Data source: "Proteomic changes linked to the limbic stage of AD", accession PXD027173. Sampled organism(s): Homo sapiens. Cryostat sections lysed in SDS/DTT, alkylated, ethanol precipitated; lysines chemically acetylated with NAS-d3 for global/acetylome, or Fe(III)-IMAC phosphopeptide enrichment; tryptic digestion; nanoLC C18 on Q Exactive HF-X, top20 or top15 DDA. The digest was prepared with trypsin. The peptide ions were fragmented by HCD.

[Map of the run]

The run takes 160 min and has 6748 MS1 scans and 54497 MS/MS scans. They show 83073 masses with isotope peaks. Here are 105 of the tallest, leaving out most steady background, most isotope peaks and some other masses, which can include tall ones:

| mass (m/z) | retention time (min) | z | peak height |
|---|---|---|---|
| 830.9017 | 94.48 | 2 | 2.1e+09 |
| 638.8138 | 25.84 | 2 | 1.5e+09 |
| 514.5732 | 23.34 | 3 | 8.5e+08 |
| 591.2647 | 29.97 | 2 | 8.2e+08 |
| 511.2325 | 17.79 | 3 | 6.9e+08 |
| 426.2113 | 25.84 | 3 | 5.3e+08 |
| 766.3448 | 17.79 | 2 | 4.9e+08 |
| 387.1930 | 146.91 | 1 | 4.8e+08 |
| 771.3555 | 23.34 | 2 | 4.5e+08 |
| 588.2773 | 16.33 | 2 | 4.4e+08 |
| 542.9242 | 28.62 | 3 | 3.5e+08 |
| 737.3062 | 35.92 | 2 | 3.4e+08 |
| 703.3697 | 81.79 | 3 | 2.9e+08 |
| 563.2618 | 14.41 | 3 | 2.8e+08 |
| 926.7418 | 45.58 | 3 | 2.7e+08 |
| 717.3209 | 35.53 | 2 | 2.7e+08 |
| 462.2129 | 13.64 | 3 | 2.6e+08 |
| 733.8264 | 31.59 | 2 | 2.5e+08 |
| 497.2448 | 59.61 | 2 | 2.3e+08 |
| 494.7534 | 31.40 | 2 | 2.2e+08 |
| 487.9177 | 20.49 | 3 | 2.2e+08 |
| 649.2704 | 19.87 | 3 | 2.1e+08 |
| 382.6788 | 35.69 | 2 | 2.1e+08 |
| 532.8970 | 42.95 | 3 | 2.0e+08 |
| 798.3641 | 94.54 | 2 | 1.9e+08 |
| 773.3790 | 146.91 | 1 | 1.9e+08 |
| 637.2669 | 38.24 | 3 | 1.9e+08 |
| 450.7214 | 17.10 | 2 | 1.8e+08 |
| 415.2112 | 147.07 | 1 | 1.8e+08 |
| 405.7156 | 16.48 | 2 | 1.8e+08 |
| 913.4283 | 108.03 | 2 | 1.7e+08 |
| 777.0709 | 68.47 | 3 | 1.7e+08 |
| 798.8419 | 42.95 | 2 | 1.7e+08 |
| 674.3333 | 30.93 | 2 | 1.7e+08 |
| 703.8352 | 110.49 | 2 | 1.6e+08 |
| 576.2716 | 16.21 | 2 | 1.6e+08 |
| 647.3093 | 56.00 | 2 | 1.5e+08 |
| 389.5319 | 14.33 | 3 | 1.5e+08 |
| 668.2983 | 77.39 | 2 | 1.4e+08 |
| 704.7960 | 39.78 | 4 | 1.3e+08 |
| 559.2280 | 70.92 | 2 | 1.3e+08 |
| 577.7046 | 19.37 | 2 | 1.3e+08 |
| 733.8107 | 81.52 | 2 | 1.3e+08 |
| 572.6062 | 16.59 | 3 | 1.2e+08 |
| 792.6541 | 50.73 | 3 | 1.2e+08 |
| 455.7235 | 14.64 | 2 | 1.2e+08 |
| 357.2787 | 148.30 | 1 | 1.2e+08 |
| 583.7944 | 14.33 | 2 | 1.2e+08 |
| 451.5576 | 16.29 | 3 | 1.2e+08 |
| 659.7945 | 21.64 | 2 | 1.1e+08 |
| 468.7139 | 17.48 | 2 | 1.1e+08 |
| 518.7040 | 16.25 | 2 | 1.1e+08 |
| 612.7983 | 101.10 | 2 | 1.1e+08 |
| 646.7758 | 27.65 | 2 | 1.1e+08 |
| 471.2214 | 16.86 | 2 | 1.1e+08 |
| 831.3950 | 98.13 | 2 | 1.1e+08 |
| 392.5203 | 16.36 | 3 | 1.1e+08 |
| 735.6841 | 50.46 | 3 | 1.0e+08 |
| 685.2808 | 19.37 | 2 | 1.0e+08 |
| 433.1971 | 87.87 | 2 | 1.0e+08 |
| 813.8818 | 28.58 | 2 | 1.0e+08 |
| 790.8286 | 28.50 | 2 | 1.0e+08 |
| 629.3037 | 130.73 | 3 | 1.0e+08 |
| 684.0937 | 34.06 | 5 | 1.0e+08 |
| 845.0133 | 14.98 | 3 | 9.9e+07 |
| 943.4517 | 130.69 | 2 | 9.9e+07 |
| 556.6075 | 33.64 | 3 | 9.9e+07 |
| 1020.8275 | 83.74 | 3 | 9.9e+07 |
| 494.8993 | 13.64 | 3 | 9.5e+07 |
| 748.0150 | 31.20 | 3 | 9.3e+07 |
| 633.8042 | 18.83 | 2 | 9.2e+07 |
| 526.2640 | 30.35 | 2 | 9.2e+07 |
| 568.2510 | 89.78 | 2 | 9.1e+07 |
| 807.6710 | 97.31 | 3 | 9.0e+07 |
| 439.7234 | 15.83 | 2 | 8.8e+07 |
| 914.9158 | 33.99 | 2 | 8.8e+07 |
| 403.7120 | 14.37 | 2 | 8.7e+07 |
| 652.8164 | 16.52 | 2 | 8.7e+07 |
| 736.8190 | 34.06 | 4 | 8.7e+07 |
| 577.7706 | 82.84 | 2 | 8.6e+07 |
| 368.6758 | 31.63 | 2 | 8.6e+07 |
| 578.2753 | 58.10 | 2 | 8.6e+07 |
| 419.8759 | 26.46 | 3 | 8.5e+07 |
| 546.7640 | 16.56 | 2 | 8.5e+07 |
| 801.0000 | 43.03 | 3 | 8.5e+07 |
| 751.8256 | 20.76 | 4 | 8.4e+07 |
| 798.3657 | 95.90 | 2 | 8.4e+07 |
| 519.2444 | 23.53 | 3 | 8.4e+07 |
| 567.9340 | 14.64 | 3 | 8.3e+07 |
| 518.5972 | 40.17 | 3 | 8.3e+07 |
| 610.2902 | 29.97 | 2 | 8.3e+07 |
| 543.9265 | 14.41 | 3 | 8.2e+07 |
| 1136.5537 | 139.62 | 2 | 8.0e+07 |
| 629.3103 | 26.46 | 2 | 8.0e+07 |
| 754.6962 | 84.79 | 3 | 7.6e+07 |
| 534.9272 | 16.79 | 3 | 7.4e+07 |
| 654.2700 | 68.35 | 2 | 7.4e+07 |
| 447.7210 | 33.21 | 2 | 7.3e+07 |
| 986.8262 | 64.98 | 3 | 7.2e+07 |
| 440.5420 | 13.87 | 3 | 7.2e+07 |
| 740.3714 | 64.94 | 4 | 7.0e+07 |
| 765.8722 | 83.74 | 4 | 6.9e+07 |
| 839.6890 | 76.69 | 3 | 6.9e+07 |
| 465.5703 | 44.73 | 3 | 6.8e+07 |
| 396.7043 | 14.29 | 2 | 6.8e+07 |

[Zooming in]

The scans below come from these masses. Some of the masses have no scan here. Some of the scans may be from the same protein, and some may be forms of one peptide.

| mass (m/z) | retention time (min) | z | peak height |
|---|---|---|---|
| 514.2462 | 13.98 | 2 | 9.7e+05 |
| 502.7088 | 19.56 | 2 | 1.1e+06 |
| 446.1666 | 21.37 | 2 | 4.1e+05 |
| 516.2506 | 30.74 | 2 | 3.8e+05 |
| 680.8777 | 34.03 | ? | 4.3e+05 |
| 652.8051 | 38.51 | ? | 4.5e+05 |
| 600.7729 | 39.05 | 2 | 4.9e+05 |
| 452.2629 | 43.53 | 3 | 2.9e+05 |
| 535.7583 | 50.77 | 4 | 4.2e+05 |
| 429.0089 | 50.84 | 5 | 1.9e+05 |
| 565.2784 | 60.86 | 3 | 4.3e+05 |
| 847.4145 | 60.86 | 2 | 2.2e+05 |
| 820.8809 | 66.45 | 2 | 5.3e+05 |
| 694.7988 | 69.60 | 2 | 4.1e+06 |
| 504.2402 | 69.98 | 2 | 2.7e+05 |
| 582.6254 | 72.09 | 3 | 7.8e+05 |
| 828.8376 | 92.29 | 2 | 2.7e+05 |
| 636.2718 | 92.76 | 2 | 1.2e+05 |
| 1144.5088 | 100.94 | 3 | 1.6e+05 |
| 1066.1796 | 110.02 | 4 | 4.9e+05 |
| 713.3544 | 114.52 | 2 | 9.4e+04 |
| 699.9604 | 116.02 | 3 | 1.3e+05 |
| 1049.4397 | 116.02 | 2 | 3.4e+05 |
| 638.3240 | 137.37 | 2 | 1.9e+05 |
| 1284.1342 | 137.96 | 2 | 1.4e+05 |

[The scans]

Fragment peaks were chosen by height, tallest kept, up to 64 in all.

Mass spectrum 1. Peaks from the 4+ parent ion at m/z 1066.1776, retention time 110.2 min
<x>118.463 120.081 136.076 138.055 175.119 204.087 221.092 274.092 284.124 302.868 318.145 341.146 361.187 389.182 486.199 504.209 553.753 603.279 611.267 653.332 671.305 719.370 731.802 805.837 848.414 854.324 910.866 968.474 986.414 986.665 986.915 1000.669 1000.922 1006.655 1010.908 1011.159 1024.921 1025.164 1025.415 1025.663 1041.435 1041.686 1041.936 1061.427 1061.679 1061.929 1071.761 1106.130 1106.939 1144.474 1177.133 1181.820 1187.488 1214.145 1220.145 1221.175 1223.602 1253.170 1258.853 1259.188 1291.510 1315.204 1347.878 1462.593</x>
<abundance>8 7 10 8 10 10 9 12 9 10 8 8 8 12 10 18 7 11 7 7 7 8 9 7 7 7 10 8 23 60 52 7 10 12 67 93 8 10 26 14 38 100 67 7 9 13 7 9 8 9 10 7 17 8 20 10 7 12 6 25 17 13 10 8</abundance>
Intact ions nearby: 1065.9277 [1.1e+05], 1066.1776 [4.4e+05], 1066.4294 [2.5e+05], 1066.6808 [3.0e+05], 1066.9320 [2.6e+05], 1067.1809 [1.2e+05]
Shortlist: unidentified

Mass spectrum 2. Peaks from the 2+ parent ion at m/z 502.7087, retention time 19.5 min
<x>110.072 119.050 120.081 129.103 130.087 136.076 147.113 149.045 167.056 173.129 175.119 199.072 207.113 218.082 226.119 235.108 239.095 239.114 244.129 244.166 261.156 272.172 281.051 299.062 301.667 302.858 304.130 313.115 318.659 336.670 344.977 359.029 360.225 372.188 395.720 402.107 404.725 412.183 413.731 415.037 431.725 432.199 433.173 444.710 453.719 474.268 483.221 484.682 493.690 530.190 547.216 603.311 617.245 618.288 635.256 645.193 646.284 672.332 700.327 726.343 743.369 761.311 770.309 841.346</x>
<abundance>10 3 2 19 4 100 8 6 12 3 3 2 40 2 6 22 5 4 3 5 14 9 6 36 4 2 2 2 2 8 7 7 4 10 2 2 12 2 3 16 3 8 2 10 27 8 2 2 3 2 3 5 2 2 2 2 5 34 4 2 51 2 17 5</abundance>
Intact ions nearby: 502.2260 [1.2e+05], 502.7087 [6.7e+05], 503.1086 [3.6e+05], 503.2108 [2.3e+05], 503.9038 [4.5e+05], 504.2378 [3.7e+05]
Shortlist:
* YAS[Phospho]ENVNK [0.99]
Ion assignments: 129.10 (y1-H2O), 130.09 (y1-NH3), 136.08 (immonium Y), 147.11 (y1), 207.11 (a2), 235.11 (b2), 244.13 (y2-NH3), 261.16 (y2), 304.13 (b3-H3PO4), 336.67 (y6-H3PO4++), 360.23 (y3), 372.19 (y7-H3PO4++), 402.11 (b3), 433.17 (b4-H3PO4), 453.72 (prec-H3PO4++), 474.27 (y4), 547.22 (b5-H3PO4), 603.31 (y5), 645.19 (b5), 646.28 (b6-H3PO4), 672.33 (y6-H3PO4), 743.37 (y7-H3PO4), 770.31 (y6), 841.35 (y7)

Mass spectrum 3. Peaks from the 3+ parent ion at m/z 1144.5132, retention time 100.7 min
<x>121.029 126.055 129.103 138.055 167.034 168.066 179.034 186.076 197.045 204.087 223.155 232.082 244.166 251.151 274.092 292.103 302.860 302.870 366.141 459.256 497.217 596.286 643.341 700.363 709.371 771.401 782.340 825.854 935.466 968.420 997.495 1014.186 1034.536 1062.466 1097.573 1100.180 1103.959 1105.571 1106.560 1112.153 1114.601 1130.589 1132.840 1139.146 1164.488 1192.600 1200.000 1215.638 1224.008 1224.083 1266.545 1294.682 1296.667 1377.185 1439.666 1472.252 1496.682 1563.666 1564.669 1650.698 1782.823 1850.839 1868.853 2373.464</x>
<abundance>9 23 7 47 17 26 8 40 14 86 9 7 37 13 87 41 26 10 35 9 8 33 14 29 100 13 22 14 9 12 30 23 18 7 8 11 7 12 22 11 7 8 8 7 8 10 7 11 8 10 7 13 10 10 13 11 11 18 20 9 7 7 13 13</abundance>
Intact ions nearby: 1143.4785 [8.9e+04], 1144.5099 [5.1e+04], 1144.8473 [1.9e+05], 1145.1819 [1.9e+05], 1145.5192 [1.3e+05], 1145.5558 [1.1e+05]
Shortlist:
* HLDMVLPEVASSC[Carbamidomethyl]GPSTSPSNTS[Phospho]PEAGPSSQPK [0.95]
Ion assignments: 129.10 (y1-H2O), 223.16 (a2), 244.17 (y2), 251.15 (b2), 459.26 (y4), 497.22 (b4), 596.29 (b5), 643.34 (y6), 700.36 (y7), 709.37 (b6), 771.40 (y8), 782.34 (y15++), 825.85 (y16++), 935.47 (b8), 968.42 (y19++), 997.50 (y10), 1034.54 (b9), 1105.57 (b10), 1164.49 (y11), 1192.60 (b11), 1266.55 (b24++), 1439.67 (b13), 1496.68 (b14), 1563.67 (y15), 1564.67 (y15 13C), 1650.70 (y16), 1850.84 (b18-H2O), 1868.85 (b18)

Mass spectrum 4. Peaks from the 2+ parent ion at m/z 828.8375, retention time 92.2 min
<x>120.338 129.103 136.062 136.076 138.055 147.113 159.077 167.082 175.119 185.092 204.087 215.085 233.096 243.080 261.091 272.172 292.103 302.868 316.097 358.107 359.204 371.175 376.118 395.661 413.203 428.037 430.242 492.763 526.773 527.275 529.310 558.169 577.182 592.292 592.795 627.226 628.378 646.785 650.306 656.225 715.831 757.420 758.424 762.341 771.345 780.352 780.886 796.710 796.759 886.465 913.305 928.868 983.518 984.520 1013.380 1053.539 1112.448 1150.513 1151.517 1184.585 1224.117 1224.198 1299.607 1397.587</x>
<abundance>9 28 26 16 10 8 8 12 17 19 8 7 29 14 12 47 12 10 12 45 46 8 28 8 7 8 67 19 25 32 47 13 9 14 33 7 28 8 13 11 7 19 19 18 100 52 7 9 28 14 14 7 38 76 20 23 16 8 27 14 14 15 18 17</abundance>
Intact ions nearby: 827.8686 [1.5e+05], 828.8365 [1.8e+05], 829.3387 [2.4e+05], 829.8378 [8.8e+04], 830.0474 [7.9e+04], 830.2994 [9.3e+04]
Shortlist:
* EMDMS[Phospho]PEEVVASPR [0.99]
Ion assignments: 175.12 (y1), 233.10 (a2), 243.08 (b2-H2O), 261.09 (b2), 272.17 (y2), 358.11 (b3-H2O), 359.20 (y3), 376.12 (b3), 430.24 (y4), 526.77 (y10-H3PO4++), 527.28 (y10-H3PO4++ 13C), 529.31 (y5), 592.29 (y11-H3PO4++), 628.38 (y6), 757.42 (y7), 886.47 (y8), 983.52 (y9), 1150.51 (y10)

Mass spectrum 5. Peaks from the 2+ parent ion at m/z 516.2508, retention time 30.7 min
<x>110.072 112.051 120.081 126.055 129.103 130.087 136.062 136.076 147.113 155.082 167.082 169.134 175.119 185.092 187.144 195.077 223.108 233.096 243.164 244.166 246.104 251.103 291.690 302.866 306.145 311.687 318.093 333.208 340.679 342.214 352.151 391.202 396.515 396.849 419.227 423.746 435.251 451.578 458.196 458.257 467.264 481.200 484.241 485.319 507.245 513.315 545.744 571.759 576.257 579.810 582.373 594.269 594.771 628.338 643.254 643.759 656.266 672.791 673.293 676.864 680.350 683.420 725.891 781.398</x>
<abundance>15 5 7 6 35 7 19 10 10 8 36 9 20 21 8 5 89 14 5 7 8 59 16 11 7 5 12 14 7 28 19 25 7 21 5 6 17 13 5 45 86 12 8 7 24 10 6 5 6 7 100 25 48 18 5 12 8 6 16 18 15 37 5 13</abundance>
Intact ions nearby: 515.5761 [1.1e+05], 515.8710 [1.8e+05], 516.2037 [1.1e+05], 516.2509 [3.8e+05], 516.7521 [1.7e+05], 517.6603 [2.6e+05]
Shortlist:
* SYTPS[Phospho]KIR [0.99]
Ion assignments: 136.08 (immonium Y), 175.12 (y1), 223.11 (a2), 233.10 (b2-H2O), 243.16 (y4-H3PO4++), 251.10 (b2), 291.69 (y5-H3PO4++), 340.68 (y5++), 342.21 (y6-H3PO4++), 352.15 (b3), 391.20 (y6++), 423.75 (y7-H3PO4++), 467.26 (prec-H3PO4++), 485.32 (y4-H3PO4), 507.25 (prec-H2O++), 582.37 (y5-H3PO4), 680.35 (y5), 683.42 (y6-H3PO4), 781.40 (y6)

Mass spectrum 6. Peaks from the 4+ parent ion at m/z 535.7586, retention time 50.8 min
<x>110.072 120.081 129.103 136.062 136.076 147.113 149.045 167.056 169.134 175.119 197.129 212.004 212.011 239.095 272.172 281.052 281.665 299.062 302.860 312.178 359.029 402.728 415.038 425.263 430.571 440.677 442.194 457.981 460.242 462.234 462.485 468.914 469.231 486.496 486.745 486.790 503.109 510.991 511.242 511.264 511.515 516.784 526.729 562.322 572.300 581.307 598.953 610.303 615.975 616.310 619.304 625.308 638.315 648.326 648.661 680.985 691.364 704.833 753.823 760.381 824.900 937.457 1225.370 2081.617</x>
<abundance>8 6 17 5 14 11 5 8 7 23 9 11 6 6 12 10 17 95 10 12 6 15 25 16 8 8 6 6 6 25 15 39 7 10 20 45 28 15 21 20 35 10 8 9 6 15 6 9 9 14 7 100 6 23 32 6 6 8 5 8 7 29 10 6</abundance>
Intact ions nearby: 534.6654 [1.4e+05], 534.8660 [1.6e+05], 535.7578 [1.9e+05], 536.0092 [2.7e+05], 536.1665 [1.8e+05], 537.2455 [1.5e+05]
Shortlist:
* VPS[Phospho]KEDDKEIDLEHLHR [0.99]
Ion assignments: 110.07 (immonium H), 169.13 (a2), 175.12 (y1), 197.13 (b2), 281.67 (y4++), 312.18 (y2), 402.73 (y6++), 425.26 (y3), 430.57 (y10+++), 460.24 (y7++), 468.91 (y11+++), 510.99 (y16++++), 511.24 (y16++++ 13C), 511.26 (prec-H3PO4++++), 511.52 (prec-H3PO4++++ 13C), 516.78 (y8++), 562.32 (y4), 572.30 (y9-H2O++), 581.31 (y9++), 638.32 (b6-H3PO4), 680.99 (y16+++), 691.36 (y5), 760.38 (y12++), 824.90 (y13++)

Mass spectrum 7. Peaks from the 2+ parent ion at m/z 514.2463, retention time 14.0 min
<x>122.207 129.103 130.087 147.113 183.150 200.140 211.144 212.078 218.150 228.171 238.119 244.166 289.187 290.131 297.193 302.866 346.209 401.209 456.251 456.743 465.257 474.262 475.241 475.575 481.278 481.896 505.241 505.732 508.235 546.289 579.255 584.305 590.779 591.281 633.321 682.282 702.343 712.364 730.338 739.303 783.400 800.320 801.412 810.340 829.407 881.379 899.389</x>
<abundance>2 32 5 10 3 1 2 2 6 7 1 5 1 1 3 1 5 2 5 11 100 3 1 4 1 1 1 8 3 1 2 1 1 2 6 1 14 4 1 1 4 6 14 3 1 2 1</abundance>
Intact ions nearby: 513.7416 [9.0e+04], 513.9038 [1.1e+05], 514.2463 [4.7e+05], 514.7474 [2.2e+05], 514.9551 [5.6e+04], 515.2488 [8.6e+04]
Shortlist:
* KVS[Phospho]SAEGAAK [0.98]
Ion assignments: 129.10 (y1-H2O), 130.09 (y1-NH3), 147.11 (y1), 200.14 (y2-H2O), 211.14 (b2-NH3), 218.15 (y2), 228.17 (b2), 289.19 (y3), 297.19 (b3-H3PO4), 346.21 (y4), 401.21 (y9-H3PO4++), 465.26 (prec-H3PO4++), 505.24 (prec-H2O++), 505.73 (prec-NH3++), 546.29 (y6), 584.31 (b6-H3PO4), 633.32 (y7), 682.28 (b6), 702.34 (y8-H3PO4), 712.36 (b8-H3PO4), 739.30 (b7), 783.40 (b9-H3PO4), 800.32 (y8), 801.41 (y9-H3PO4), 810.34 (b8), 881.38 (b9), 899.39 (y9)

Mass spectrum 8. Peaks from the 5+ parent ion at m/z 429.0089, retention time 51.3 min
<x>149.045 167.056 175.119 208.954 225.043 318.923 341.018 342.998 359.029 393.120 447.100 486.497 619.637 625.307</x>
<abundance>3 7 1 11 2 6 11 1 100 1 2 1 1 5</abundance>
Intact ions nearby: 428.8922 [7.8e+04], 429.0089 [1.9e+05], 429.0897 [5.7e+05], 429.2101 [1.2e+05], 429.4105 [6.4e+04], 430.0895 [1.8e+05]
Shortlist: not identified

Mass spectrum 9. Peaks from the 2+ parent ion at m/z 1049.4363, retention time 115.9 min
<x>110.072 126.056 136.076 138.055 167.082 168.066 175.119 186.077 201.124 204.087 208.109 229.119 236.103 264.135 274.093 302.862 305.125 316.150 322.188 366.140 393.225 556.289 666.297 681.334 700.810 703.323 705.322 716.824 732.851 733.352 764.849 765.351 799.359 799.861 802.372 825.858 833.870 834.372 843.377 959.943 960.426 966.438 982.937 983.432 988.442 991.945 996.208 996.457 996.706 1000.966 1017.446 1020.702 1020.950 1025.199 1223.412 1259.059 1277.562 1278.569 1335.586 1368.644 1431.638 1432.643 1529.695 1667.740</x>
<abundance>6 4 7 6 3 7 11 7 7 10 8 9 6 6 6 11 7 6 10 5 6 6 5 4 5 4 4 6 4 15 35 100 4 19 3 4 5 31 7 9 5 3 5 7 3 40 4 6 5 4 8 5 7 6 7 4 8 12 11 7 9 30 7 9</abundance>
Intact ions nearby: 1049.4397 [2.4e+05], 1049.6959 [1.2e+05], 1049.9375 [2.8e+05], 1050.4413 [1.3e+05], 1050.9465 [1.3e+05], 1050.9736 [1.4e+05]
Shortlist:
* DLSSS[Phospho]PPGPYGQEM[Oxidation]YAFR [0.95]
Ion assignments: 136.08 (immonium Y), 175.12 (y1), 201.12 (a2), 229.12 (b2), 316.15 (b3), 322.19 (y2), 393.23 (y3), 556.29 (y4), 703.32 (y5), 732.85 (y13-CH4SO++), 764.85 (y13++), 799.36 (y14-H3PO4++), 960.43 (y7), 1017.45 (y8), 1277.56 (y10), 1278.57 (y10 13C), 1431.64 (y12)

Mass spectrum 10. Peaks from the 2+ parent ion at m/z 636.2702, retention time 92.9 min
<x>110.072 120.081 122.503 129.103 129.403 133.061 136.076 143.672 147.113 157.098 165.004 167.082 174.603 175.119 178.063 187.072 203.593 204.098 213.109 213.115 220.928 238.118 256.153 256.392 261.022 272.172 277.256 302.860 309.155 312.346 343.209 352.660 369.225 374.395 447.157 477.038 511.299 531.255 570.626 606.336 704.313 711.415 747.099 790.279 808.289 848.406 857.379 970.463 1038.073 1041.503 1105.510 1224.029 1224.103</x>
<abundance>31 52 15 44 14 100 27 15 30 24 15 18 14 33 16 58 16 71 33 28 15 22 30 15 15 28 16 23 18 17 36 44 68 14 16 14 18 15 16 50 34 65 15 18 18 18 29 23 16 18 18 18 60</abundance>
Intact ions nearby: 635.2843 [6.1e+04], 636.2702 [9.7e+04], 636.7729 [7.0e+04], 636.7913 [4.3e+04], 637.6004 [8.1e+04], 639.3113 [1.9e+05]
Shortlist: unassigned

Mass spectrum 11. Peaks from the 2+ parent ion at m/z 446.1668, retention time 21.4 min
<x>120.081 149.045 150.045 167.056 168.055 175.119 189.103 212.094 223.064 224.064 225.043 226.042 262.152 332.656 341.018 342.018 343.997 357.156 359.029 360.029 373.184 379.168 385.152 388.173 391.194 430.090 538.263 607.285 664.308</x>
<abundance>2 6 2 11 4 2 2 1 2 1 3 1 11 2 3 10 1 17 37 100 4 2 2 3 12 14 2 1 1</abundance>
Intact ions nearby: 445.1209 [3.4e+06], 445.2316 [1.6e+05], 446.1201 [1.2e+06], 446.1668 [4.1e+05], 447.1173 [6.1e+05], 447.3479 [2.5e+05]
Shortlist:
* EGS[Phospho]FESR [0.90]
Ion assignments: 120.08 (immonium F), 175.12 (y1), 262.15 (y2), 332.66 (y6-H3PO4++), 373.18 (y3-H2O), 391.19 (y3), 538.26 (y4), 607.29 (y5-H3PO4), 664.31 (y6-H3PO4)

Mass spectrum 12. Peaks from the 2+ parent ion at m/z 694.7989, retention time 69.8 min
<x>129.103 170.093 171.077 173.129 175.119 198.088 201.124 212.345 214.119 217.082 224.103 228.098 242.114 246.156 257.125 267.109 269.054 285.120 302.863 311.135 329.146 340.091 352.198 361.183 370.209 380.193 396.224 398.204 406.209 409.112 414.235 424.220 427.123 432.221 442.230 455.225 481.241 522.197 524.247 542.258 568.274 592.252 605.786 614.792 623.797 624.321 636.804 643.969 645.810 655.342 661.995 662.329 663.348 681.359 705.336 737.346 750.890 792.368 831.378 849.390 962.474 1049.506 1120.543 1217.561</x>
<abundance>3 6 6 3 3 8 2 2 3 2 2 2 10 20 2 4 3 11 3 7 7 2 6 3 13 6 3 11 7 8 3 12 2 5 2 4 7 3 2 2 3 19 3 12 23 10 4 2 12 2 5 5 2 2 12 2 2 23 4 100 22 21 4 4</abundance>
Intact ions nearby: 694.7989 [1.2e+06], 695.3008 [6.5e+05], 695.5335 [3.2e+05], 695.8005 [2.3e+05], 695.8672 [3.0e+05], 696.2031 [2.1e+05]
Shortlist:
* TS[Phospho]ASIGSLC[Carbamidomethyl]ADAR [0.80]
* T[Phospho]SASIGSLC[Carbamidomethyl]ADAR [0.20]
These differ only in where the modification sits.
Ion assignments under the best match: 171.08 (b2-H3PO4), 173.13 (internal SI-CO), 175.12 (y1), 201.12 (internal SI), 242.11 (b3-H3PO4), 246.16 (y2), 269.05 (b2), 329.15 (b4-H3PO4), 340.09 (b3), 361.18 (y3), 409.11 (b4-H2O), 427.12 (b4), 432.22 (y4), 442.23 (b5-H3PO4), 522.20 (b5-H2O), 592.25 (y5), 645.81 (prec-H3PO4++), 705.34 (y6), 792.37 (y7), 831.38 (y8-H2O), 849.39 (y8), 962.47 (y9), 1049.51 (y10), 1120.54 (y11)

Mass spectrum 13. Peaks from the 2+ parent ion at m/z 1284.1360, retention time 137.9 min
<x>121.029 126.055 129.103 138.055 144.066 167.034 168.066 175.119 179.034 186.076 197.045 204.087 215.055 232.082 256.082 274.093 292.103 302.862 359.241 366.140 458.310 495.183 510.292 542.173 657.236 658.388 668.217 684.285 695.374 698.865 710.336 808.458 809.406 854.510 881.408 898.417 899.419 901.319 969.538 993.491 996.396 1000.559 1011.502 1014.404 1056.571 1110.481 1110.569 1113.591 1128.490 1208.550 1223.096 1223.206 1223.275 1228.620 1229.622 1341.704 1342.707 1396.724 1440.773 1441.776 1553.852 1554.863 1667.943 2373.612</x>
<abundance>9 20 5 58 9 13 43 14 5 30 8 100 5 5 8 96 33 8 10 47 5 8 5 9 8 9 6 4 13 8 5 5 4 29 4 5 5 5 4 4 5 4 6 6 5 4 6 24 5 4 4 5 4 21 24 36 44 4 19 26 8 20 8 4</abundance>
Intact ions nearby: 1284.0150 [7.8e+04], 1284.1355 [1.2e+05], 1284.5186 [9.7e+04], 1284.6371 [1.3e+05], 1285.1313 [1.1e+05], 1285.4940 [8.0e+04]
Shortlist:
* T[Phospho]LSSSDTELLVLN[Deamidated]GSDPVAEVAIR [0.90]
Ion assignments: 175.12 (y1), 359.24 (y3), 458.31 (y4), 658.39 (y6), 854.51 (y8), 901.32 (b8), 969.54 (y9), 996.40 (b9-H2O), 1014.40 (b9), 1056.57 (y10), 1113.59 (y11), 1208.55 (b11-H2O), 1228.62 (y12), 1229.62 (y12 13C), 1341.70 (y13), 1342.71 (y13 13C), 1440.77 (y14), 1441.78 (y14 13C), 1553.85 (y15)

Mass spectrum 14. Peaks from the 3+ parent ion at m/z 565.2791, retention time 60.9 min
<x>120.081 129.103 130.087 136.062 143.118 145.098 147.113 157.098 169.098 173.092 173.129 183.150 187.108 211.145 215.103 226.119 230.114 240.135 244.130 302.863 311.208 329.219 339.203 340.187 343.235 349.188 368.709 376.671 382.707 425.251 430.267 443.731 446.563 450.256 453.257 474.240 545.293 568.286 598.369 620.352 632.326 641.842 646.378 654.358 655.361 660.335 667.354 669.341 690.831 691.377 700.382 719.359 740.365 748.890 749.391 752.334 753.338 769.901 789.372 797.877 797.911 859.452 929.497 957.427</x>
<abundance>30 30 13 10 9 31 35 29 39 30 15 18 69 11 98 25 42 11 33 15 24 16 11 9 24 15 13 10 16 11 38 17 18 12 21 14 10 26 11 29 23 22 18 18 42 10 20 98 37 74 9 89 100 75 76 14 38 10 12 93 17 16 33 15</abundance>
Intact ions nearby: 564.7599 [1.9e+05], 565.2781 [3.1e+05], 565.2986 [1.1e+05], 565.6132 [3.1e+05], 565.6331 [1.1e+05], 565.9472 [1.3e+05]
Shortlist:
* VDVGRAS[Phospho]PLSSDSPVK [0.99]
Ion assignments: 129.10 (y1-H2O), 130.09 (y1-NH3), 147.11 (y1), 157.10 (internal VG), 183.15 (internal PL-CO), 187.11 (a2), 211.15 (internal PL), 215.10 (b2), 343.24 (y3), 382.71 (b8-H3PO4++), 430.27 (y4), 545.29 (y5), 632.33 (y6), 641.84 (y13-H3PO4++), 667.35 (b7-H3PO4), 690.83 (y13++), 691.38 (y14-H3PO4++), 719.36 (y7), 740.37 (y14++), 748.89 (y15-H3PO4++), 749.39 (y15-H3PO4++ 13C), 789.37 (y15-NH3++), 797.88 (y15++), 929.50 (y9)

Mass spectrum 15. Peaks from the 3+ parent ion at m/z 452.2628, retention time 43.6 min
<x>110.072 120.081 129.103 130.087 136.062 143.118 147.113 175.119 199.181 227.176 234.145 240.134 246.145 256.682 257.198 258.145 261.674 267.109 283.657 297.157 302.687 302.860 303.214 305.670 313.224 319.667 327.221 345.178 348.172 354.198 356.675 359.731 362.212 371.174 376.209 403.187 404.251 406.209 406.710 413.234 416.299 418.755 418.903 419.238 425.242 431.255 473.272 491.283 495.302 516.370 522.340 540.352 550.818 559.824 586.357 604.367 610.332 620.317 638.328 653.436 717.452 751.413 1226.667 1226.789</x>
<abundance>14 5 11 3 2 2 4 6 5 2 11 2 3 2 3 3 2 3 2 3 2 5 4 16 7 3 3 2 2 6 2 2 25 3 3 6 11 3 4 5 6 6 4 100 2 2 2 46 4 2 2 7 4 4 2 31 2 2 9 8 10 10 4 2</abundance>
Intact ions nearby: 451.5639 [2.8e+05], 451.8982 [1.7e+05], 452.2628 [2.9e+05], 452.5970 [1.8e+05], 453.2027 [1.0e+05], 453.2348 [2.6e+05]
Shortlist:
* KKS[Phospho]TIIISGISK [0.90]
* KKST[Phospho]IIISGISK [0.10]
These differ only in where the modification sits.
Ion assignments under the best match: 129.10 (b2++), 130.09 (y1-NH3), 147.11 (y1), 234.15 (y2), 240.13 (internal ISG-H2O), 246.15 (y5++), 257.20 (b2), 258.15 (internal ISG), 302.69 (y6++), 319.67 (b5++), 327.22 (b6-H3PO4++), 345.18 (internal SGIS), 376.21 (b6++), 404.25 (y4), 473.27 (y5-H2O), 491.28 (y5), 540.35 (b5-H3PO4), 586.36 (y6-H2O), 604.37 (y6), 610.33 (a5), 620.32 (b5-H2O), 638.33 (b5), 653.44 (b6-H3PO4), 717.45 (y7), 751.41 (b6), 1226.67 (y11)

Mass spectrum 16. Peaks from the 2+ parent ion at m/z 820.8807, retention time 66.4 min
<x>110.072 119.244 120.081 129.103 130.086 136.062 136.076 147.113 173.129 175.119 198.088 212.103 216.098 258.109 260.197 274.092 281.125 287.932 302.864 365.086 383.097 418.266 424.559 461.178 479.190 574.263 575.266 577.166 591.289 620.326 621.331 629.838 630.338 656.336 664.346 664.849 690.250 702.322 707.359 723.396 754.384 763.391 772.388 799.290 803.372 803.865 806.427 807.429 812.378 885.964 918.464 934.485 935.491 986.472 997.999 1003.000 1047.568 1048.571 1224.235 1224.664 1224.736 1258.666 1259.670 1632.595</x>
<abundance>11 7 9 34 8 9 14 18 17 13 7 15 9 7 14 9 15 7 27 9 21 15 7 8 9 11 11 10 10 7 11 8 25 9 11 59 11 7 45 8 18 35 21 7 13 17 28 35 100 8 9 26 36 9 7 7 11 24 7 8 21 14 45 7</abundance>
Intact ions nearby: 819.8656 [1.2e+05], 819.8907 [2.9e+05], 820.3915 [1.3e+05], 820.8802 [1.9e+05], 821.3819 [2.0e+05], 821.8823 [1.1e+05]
Shortlist:
* QSS[Phospho]PNLQVSSDGTLK [0.99]
Ion assignments: 129.10 (y1-H2O), 130.09 (y1-NH3), 147.11 (y1), 198.09 (b2-H2O), 216.10 (b2), 260.20 (y2), 365.09 (b3-H2O), 383.10 (b3), 418.27 (y4), 577.17 (b5-NH3), 620.33 (y6), 629.84 (y12++), 664.35 (y13-H3PO4++), 690.25 (b6-NH3), 707.36 (y7), 806.43 (y8), 934.49 (y9), 1047.57 (y10), 1258.67 (y12)

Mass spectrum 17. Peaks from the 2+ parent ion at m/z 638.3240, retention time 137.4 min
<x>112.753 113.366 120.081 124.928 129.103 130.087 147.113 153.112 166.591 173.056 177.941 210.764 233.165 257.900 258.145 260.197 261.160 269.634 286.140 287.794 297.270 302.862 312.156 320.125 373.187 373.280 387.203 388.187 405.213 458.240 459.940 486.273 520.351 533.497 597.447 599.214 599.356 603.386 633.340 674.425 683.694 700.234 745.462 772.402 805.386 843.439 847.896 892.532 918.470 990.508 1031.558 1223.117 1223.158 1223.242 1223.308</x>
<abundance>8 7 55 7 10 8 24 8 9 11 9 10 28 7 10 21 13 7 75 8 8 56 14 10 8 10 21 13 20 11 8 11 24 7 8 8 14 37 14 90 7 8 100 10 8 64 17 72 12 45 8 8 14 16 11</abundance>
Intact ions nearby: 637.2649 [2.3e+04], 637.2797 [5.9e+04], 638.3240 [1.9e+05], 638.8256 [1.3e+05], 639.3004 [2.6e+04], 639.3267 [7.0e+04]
Shortlist:
* GDLFAAT[Phospho]FLIK [0.99]
Ion assignments: 120.08 (immonium F), 129.10 (y1-H2O), 130.09 (y1-NH3), 147.11 (y1), 173.06 (b2), 233.17 (internal LF-CO), 258.15 (a3), 260.20 (y2), 261.16 (internal LF), 286.14 (b3), 373.28 (y3), 520.35 (y4), 603.39 (y5-H3PO4), 674.43 (y6-H3PO4), 745.46 (y7-H3PO4), 772.40 (y6), 805.39 (b8-H3PO4), 843.44 (y7), 892.53 (y8-H3PO4), 918.47 (b9-H3PO4), 990.51 (y8), 1031.56 (b10-H3PO4)

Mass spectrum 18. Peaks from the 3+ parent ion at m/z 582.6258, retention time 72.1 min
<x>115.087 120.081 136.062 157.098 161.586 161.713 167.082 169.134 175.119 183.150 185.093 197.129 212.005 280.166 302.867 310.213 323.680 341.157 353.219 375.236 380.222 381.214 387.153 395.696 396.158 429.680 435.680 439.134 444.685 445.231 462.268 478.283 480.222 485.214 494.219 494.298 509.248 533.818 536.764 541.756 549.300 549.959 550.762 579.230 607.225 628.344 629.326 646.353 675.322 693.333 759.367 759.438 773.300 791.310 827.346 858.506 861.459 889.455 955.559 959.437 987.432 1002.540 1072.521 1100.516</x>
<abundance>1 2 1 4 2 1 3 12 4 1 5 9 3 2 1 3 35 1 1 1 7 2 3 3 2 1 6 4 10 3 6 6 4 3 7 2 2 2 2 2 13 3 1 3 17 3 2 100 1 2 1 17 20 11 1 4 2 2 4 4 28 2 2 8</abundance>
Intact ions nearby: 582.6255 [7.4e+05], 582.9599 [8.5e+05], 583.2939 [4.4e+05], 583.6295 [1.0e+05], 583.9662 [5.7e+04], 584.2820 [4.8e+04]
Shortlist:
* DRS[Phospho]PAPSPVLPSSSLR [0.99]
Ion assignments: 157.10 (internal PS-CO), 167.08 (internal PS-H2O), 169.13 (internal PV-CO), 175.12 (y1), 185.09 (internal PS), 197.13 (internal PV), 310.21 (internal PVL), 323.68 (y6++), 341.16 (b3-H3PO4), 375.24 (y3), 380.22 (y7++), 381.21 (internal PSPV), 387.15 (b7-H2O++), 395.70 (b8-H3PO4++), 396.16 (b7++), 435.68 (b8-H2O++), 439.13 (b3), 444.69 (b8++), 445.23 (b9-H3PO4++), 462.27 (y4), 478.28 (y9++), 485.21 (b9-H2O++), 494.22 (b9++), 494.30 (internal PSPVL), 509.25 (b5-H3PO4), 541.76 (b10-H2O++), 549.30 (y5), 550.76 (b10++), 579.23 (a5), 607.23 (b5), 628.34 (y6-H2O), 629.33 (y6-NH3), 646.35 (y6), 693.33 (b7-H3PO4), 759.44 (y7), 773.30 (b7-H2O), 791.31 (b7), 858.51 (y8), 889.46 (b9-H3PO4), 955.56 (y9), 959.44 (a9), 987.43 (b9), 1002.54 (b10-H3PO4), 1072.52 (a10), 1100.52 (b10)

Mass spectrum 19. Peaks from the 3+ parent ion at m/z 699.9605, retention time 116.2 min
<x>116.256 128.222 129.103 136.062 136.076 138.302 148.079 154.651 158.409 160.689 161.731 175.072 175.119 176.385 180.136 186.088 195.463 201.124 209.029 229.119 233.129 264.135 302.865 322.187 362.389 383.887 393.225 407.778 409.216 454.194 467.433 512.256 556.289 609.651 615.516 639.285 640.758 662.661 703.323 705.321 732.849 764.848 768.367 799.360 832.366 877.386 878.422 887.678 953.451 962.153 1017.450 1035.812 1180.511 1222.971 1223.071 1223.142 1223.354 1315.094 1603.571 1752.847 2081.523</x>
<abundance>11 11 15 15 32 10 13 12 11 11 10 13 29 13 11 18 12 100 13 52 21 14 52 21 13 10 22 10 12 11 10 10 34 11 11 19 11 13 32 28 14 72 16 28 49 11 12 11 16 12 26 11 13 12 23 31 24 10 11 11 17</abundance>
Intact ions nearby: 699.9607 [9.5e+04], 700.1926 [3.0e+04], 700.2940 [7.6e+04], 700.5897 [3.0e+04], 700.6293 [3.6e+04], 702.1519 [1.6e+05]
Same neutral mass as scan 9, at another charge and at about the same time. The peaks in common include that scan's b2, y1, y2, y3, y4, y5, y8 and y13++.
Shortlist:
* DLSSS[Phospho]PPGPYGQEM[Oxidation]YAFR [0.95]
Ion assignments: 136.08 (immonium Y), 175.07 (internal SS), 175.12 (y1), 186.09 (internal GQ), 201.12 (a2), 229.12 (b2), 322.19 (y2), 393.23 (y3), 556.29 (y4), 639.29 (y10++), 703.32 (y5), 732.85 (y13-CH4SO++), 764.85 (y13++), 768.37 (y6-CH4SO), 799.36 (y14-H3PO4++), 832.37 (y6), 953.45 (y8-CH4SO), 1017.45 (y8), 1180.51 (y9)

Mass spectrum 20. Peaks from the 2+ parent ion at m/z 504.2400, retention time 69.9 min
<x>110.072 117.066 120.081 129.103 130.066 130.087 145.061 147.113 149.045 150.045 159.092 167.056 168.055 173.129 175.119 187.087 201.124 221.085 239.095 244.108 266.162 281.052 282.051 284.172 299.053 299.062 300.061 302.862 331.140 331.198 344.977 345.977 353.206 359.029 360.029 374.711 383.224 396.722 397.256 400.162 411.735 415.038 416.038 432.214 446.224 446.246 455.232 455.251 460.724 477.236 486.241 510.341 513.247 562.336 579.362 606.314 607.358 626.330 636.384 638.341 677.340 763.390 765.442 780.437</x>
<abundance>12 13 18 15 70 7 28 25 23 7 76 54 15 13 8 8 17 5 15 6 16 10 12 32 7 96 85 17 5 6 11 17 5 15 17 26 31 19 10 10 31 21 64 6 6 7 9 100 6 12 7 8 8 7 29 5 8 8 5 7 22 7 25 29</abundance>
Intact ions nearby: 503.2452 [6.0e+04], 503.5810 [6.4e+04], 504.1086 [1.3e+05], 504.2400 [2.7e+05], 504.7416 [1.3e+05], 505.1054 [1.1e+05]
Shortlist:
* SGWS[Phospho]LLHK [0.99]
Ion assignments: 110.07 (immonium H), 117.07 (a2), 129.10 (y1-H2O), 130.09 (y1-NH3), 145.06 (b2), 147.11 (y1), 159.09 (immonium W), 266.16 (y2-H2O), 284.17 (y2), 331.14 (b3), 383.22 (y6-H3PO4++), 397.26 (y3), 400.16 (b4-H3PO4), 411.74 (y7-H3PO4++), 432.21 (y6++), 455.25 (prec-H3PO4++), 460.72 (y7++), 510.34 (y4), 513.25 (b5-H3PO4), 579.36 (y5-H3PO4), 626.33 (b6-H3PO4), 677.34 (y5), 763.39 (b7-H3PO4), 765.44 (y6-H3PO4)

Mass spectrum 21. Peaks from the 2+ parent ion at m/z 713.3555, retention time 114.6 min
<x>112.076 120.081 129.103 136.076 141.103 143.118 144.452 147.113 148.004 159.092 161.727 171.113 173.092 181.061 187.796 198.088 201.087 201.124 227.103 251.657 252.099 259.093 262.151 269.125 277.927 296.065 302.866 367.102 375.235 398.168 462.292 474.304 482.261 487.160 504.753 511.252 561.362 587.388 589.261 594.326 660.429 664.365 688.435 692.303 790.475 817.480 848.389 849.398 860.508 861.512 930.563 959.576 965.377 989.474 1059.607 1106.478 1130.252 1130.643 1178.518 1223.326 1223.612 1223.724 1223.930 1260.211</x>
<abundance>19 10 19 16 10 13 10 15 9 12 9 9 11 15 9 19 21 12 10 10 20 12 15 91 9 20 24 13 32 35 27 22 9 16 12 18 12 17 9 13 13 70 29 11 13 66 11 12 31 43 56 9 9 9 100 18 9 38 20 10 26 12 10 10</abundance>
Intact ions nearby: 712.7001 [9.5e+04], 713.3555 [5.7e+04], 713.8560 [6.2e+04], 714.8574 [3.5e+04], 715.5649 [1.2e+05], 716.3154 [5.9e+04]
Shortlist:
* S[Phospho]QAELETLVLSR [0.99]
Ion assignments: 173.09 (internal AE-CO), 198.09 (b2-H3PO4), 201.09 (internal AE), 201.12 (internal LS), 262.15 (y2), 269.13 (b3-H3PO4), 296.07 (b2), 367.10 (b3), 375.24 (y3), 398.17 (b4-H3PO4), 474.30 (y4), 511.25 (b5-H3PO4), 587.39 (y5), 664.37 (prec-H3PO4++), 688.44 (y6), 817.48 (y7), 930.56 (y8), 1059.61 (y9), 1130.64 (y10)

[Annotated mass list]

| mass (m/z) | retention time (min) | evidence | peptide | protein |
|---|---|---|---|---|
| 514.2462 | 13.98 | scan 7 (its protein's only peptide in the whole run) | KVS[Phospho]SAEGAAK | HMGN1 (rests on one peptide) |
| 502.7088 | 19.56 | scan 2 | YAS[Phospho]ENVNK | RAB1A (or a close relative) |
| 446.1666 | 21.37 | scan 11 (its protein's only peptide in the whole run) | EGS[Phospho]FESR | PLCG1 (rests on one peptide) |
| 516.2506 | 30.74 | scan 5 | SYTPS[Phospho]KIR | SNX3 |
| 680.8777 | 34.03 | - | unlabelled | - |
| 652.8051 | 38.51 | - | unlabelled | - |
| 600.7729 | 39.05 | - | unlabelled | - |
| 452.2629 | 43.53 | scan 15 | KKS[Phospho]TIIISGISK (site uncertain) | C2CD2 |
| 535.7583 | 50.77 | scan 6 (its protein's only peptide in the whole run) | VPS[Phospho]KEDDKEIDLEHLHR | GRID2 (rests on one peptide) |
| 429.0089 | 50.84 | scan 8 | unlabelled | - |
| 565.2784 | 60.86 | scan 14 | VDVGRAS[Phospho]PLSSDSPVK | C2CD2 |
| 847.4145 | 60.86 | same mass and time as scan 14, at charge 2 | VDVGRAS[Phospho]PLSSDSPVK | C2CD2 |
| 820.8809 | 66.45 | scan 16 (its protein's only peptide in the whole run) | QSS[Phospho]PNLQVSSDGTLK | PCDHGC5 (rests on one peptide) |
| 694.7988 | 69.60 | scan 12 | TS[Phospho]ASIGSLC[Carbamidomethyl]ADAR (site uncertain) | PLP1 |
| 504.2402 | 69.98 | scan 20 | SGWS[Phospho]LLHK | ANKFY1 |
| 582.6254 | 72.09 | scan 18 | DRS[Phospho]PAPSPVLPSSSLR | CUL9 |
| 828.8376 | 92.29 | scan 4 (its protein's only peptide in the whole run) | EMDMS[Phospho]PEEVVASPR | TRIM32 (rests on one peptide) |
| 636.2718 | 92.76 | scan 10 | unlabelled | - |
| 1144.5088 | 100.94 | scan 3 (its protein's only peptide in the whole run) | HLDMVLPEVASSC[Carbamidomethyl]GPSTSPSNTS[Phospho]PEAGPSSQPK | IP6K1 (rests on one peptide) |
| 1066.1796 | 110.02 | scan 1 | unlabelled | - |
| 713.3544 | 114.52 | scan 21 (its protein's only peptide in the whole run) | S[Phospho]QAELETLVLSR | PLIN5 (rests on one peptide) |
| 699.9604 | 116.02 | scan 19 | DLSSS[Phospho]PPGPYGQEM[Oxidation]YAFR | PRKAB2 |
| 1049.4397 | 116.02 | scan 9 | DLSSS[Phospho]PPGPYGQEM[Oxidation]YAFR | PRKAB2 |
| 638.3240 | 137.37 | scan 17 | GDLFAAT[Phospho]FLIK | ANKFY1 |
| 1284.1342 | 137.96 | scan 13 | T[Phospho]LSSSDTELLVLN[Deamidated]GSDPVAEVAIR | C2CD2 |

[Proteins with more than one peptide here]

- Scans 13, 14 and 15: 3 peptides of C2 domain-containing protein 2 (C2CD2, Q9Y426). These scans cover residues 429-444, 471-494 and 509-520 of its 696 residues.
- Scans 17 and 20: 2 peptides of Rabankyrin-5 (ANKFY1, Q9P2R3). These scans cover residues 288-295 and 300-310 of its 1169 residues.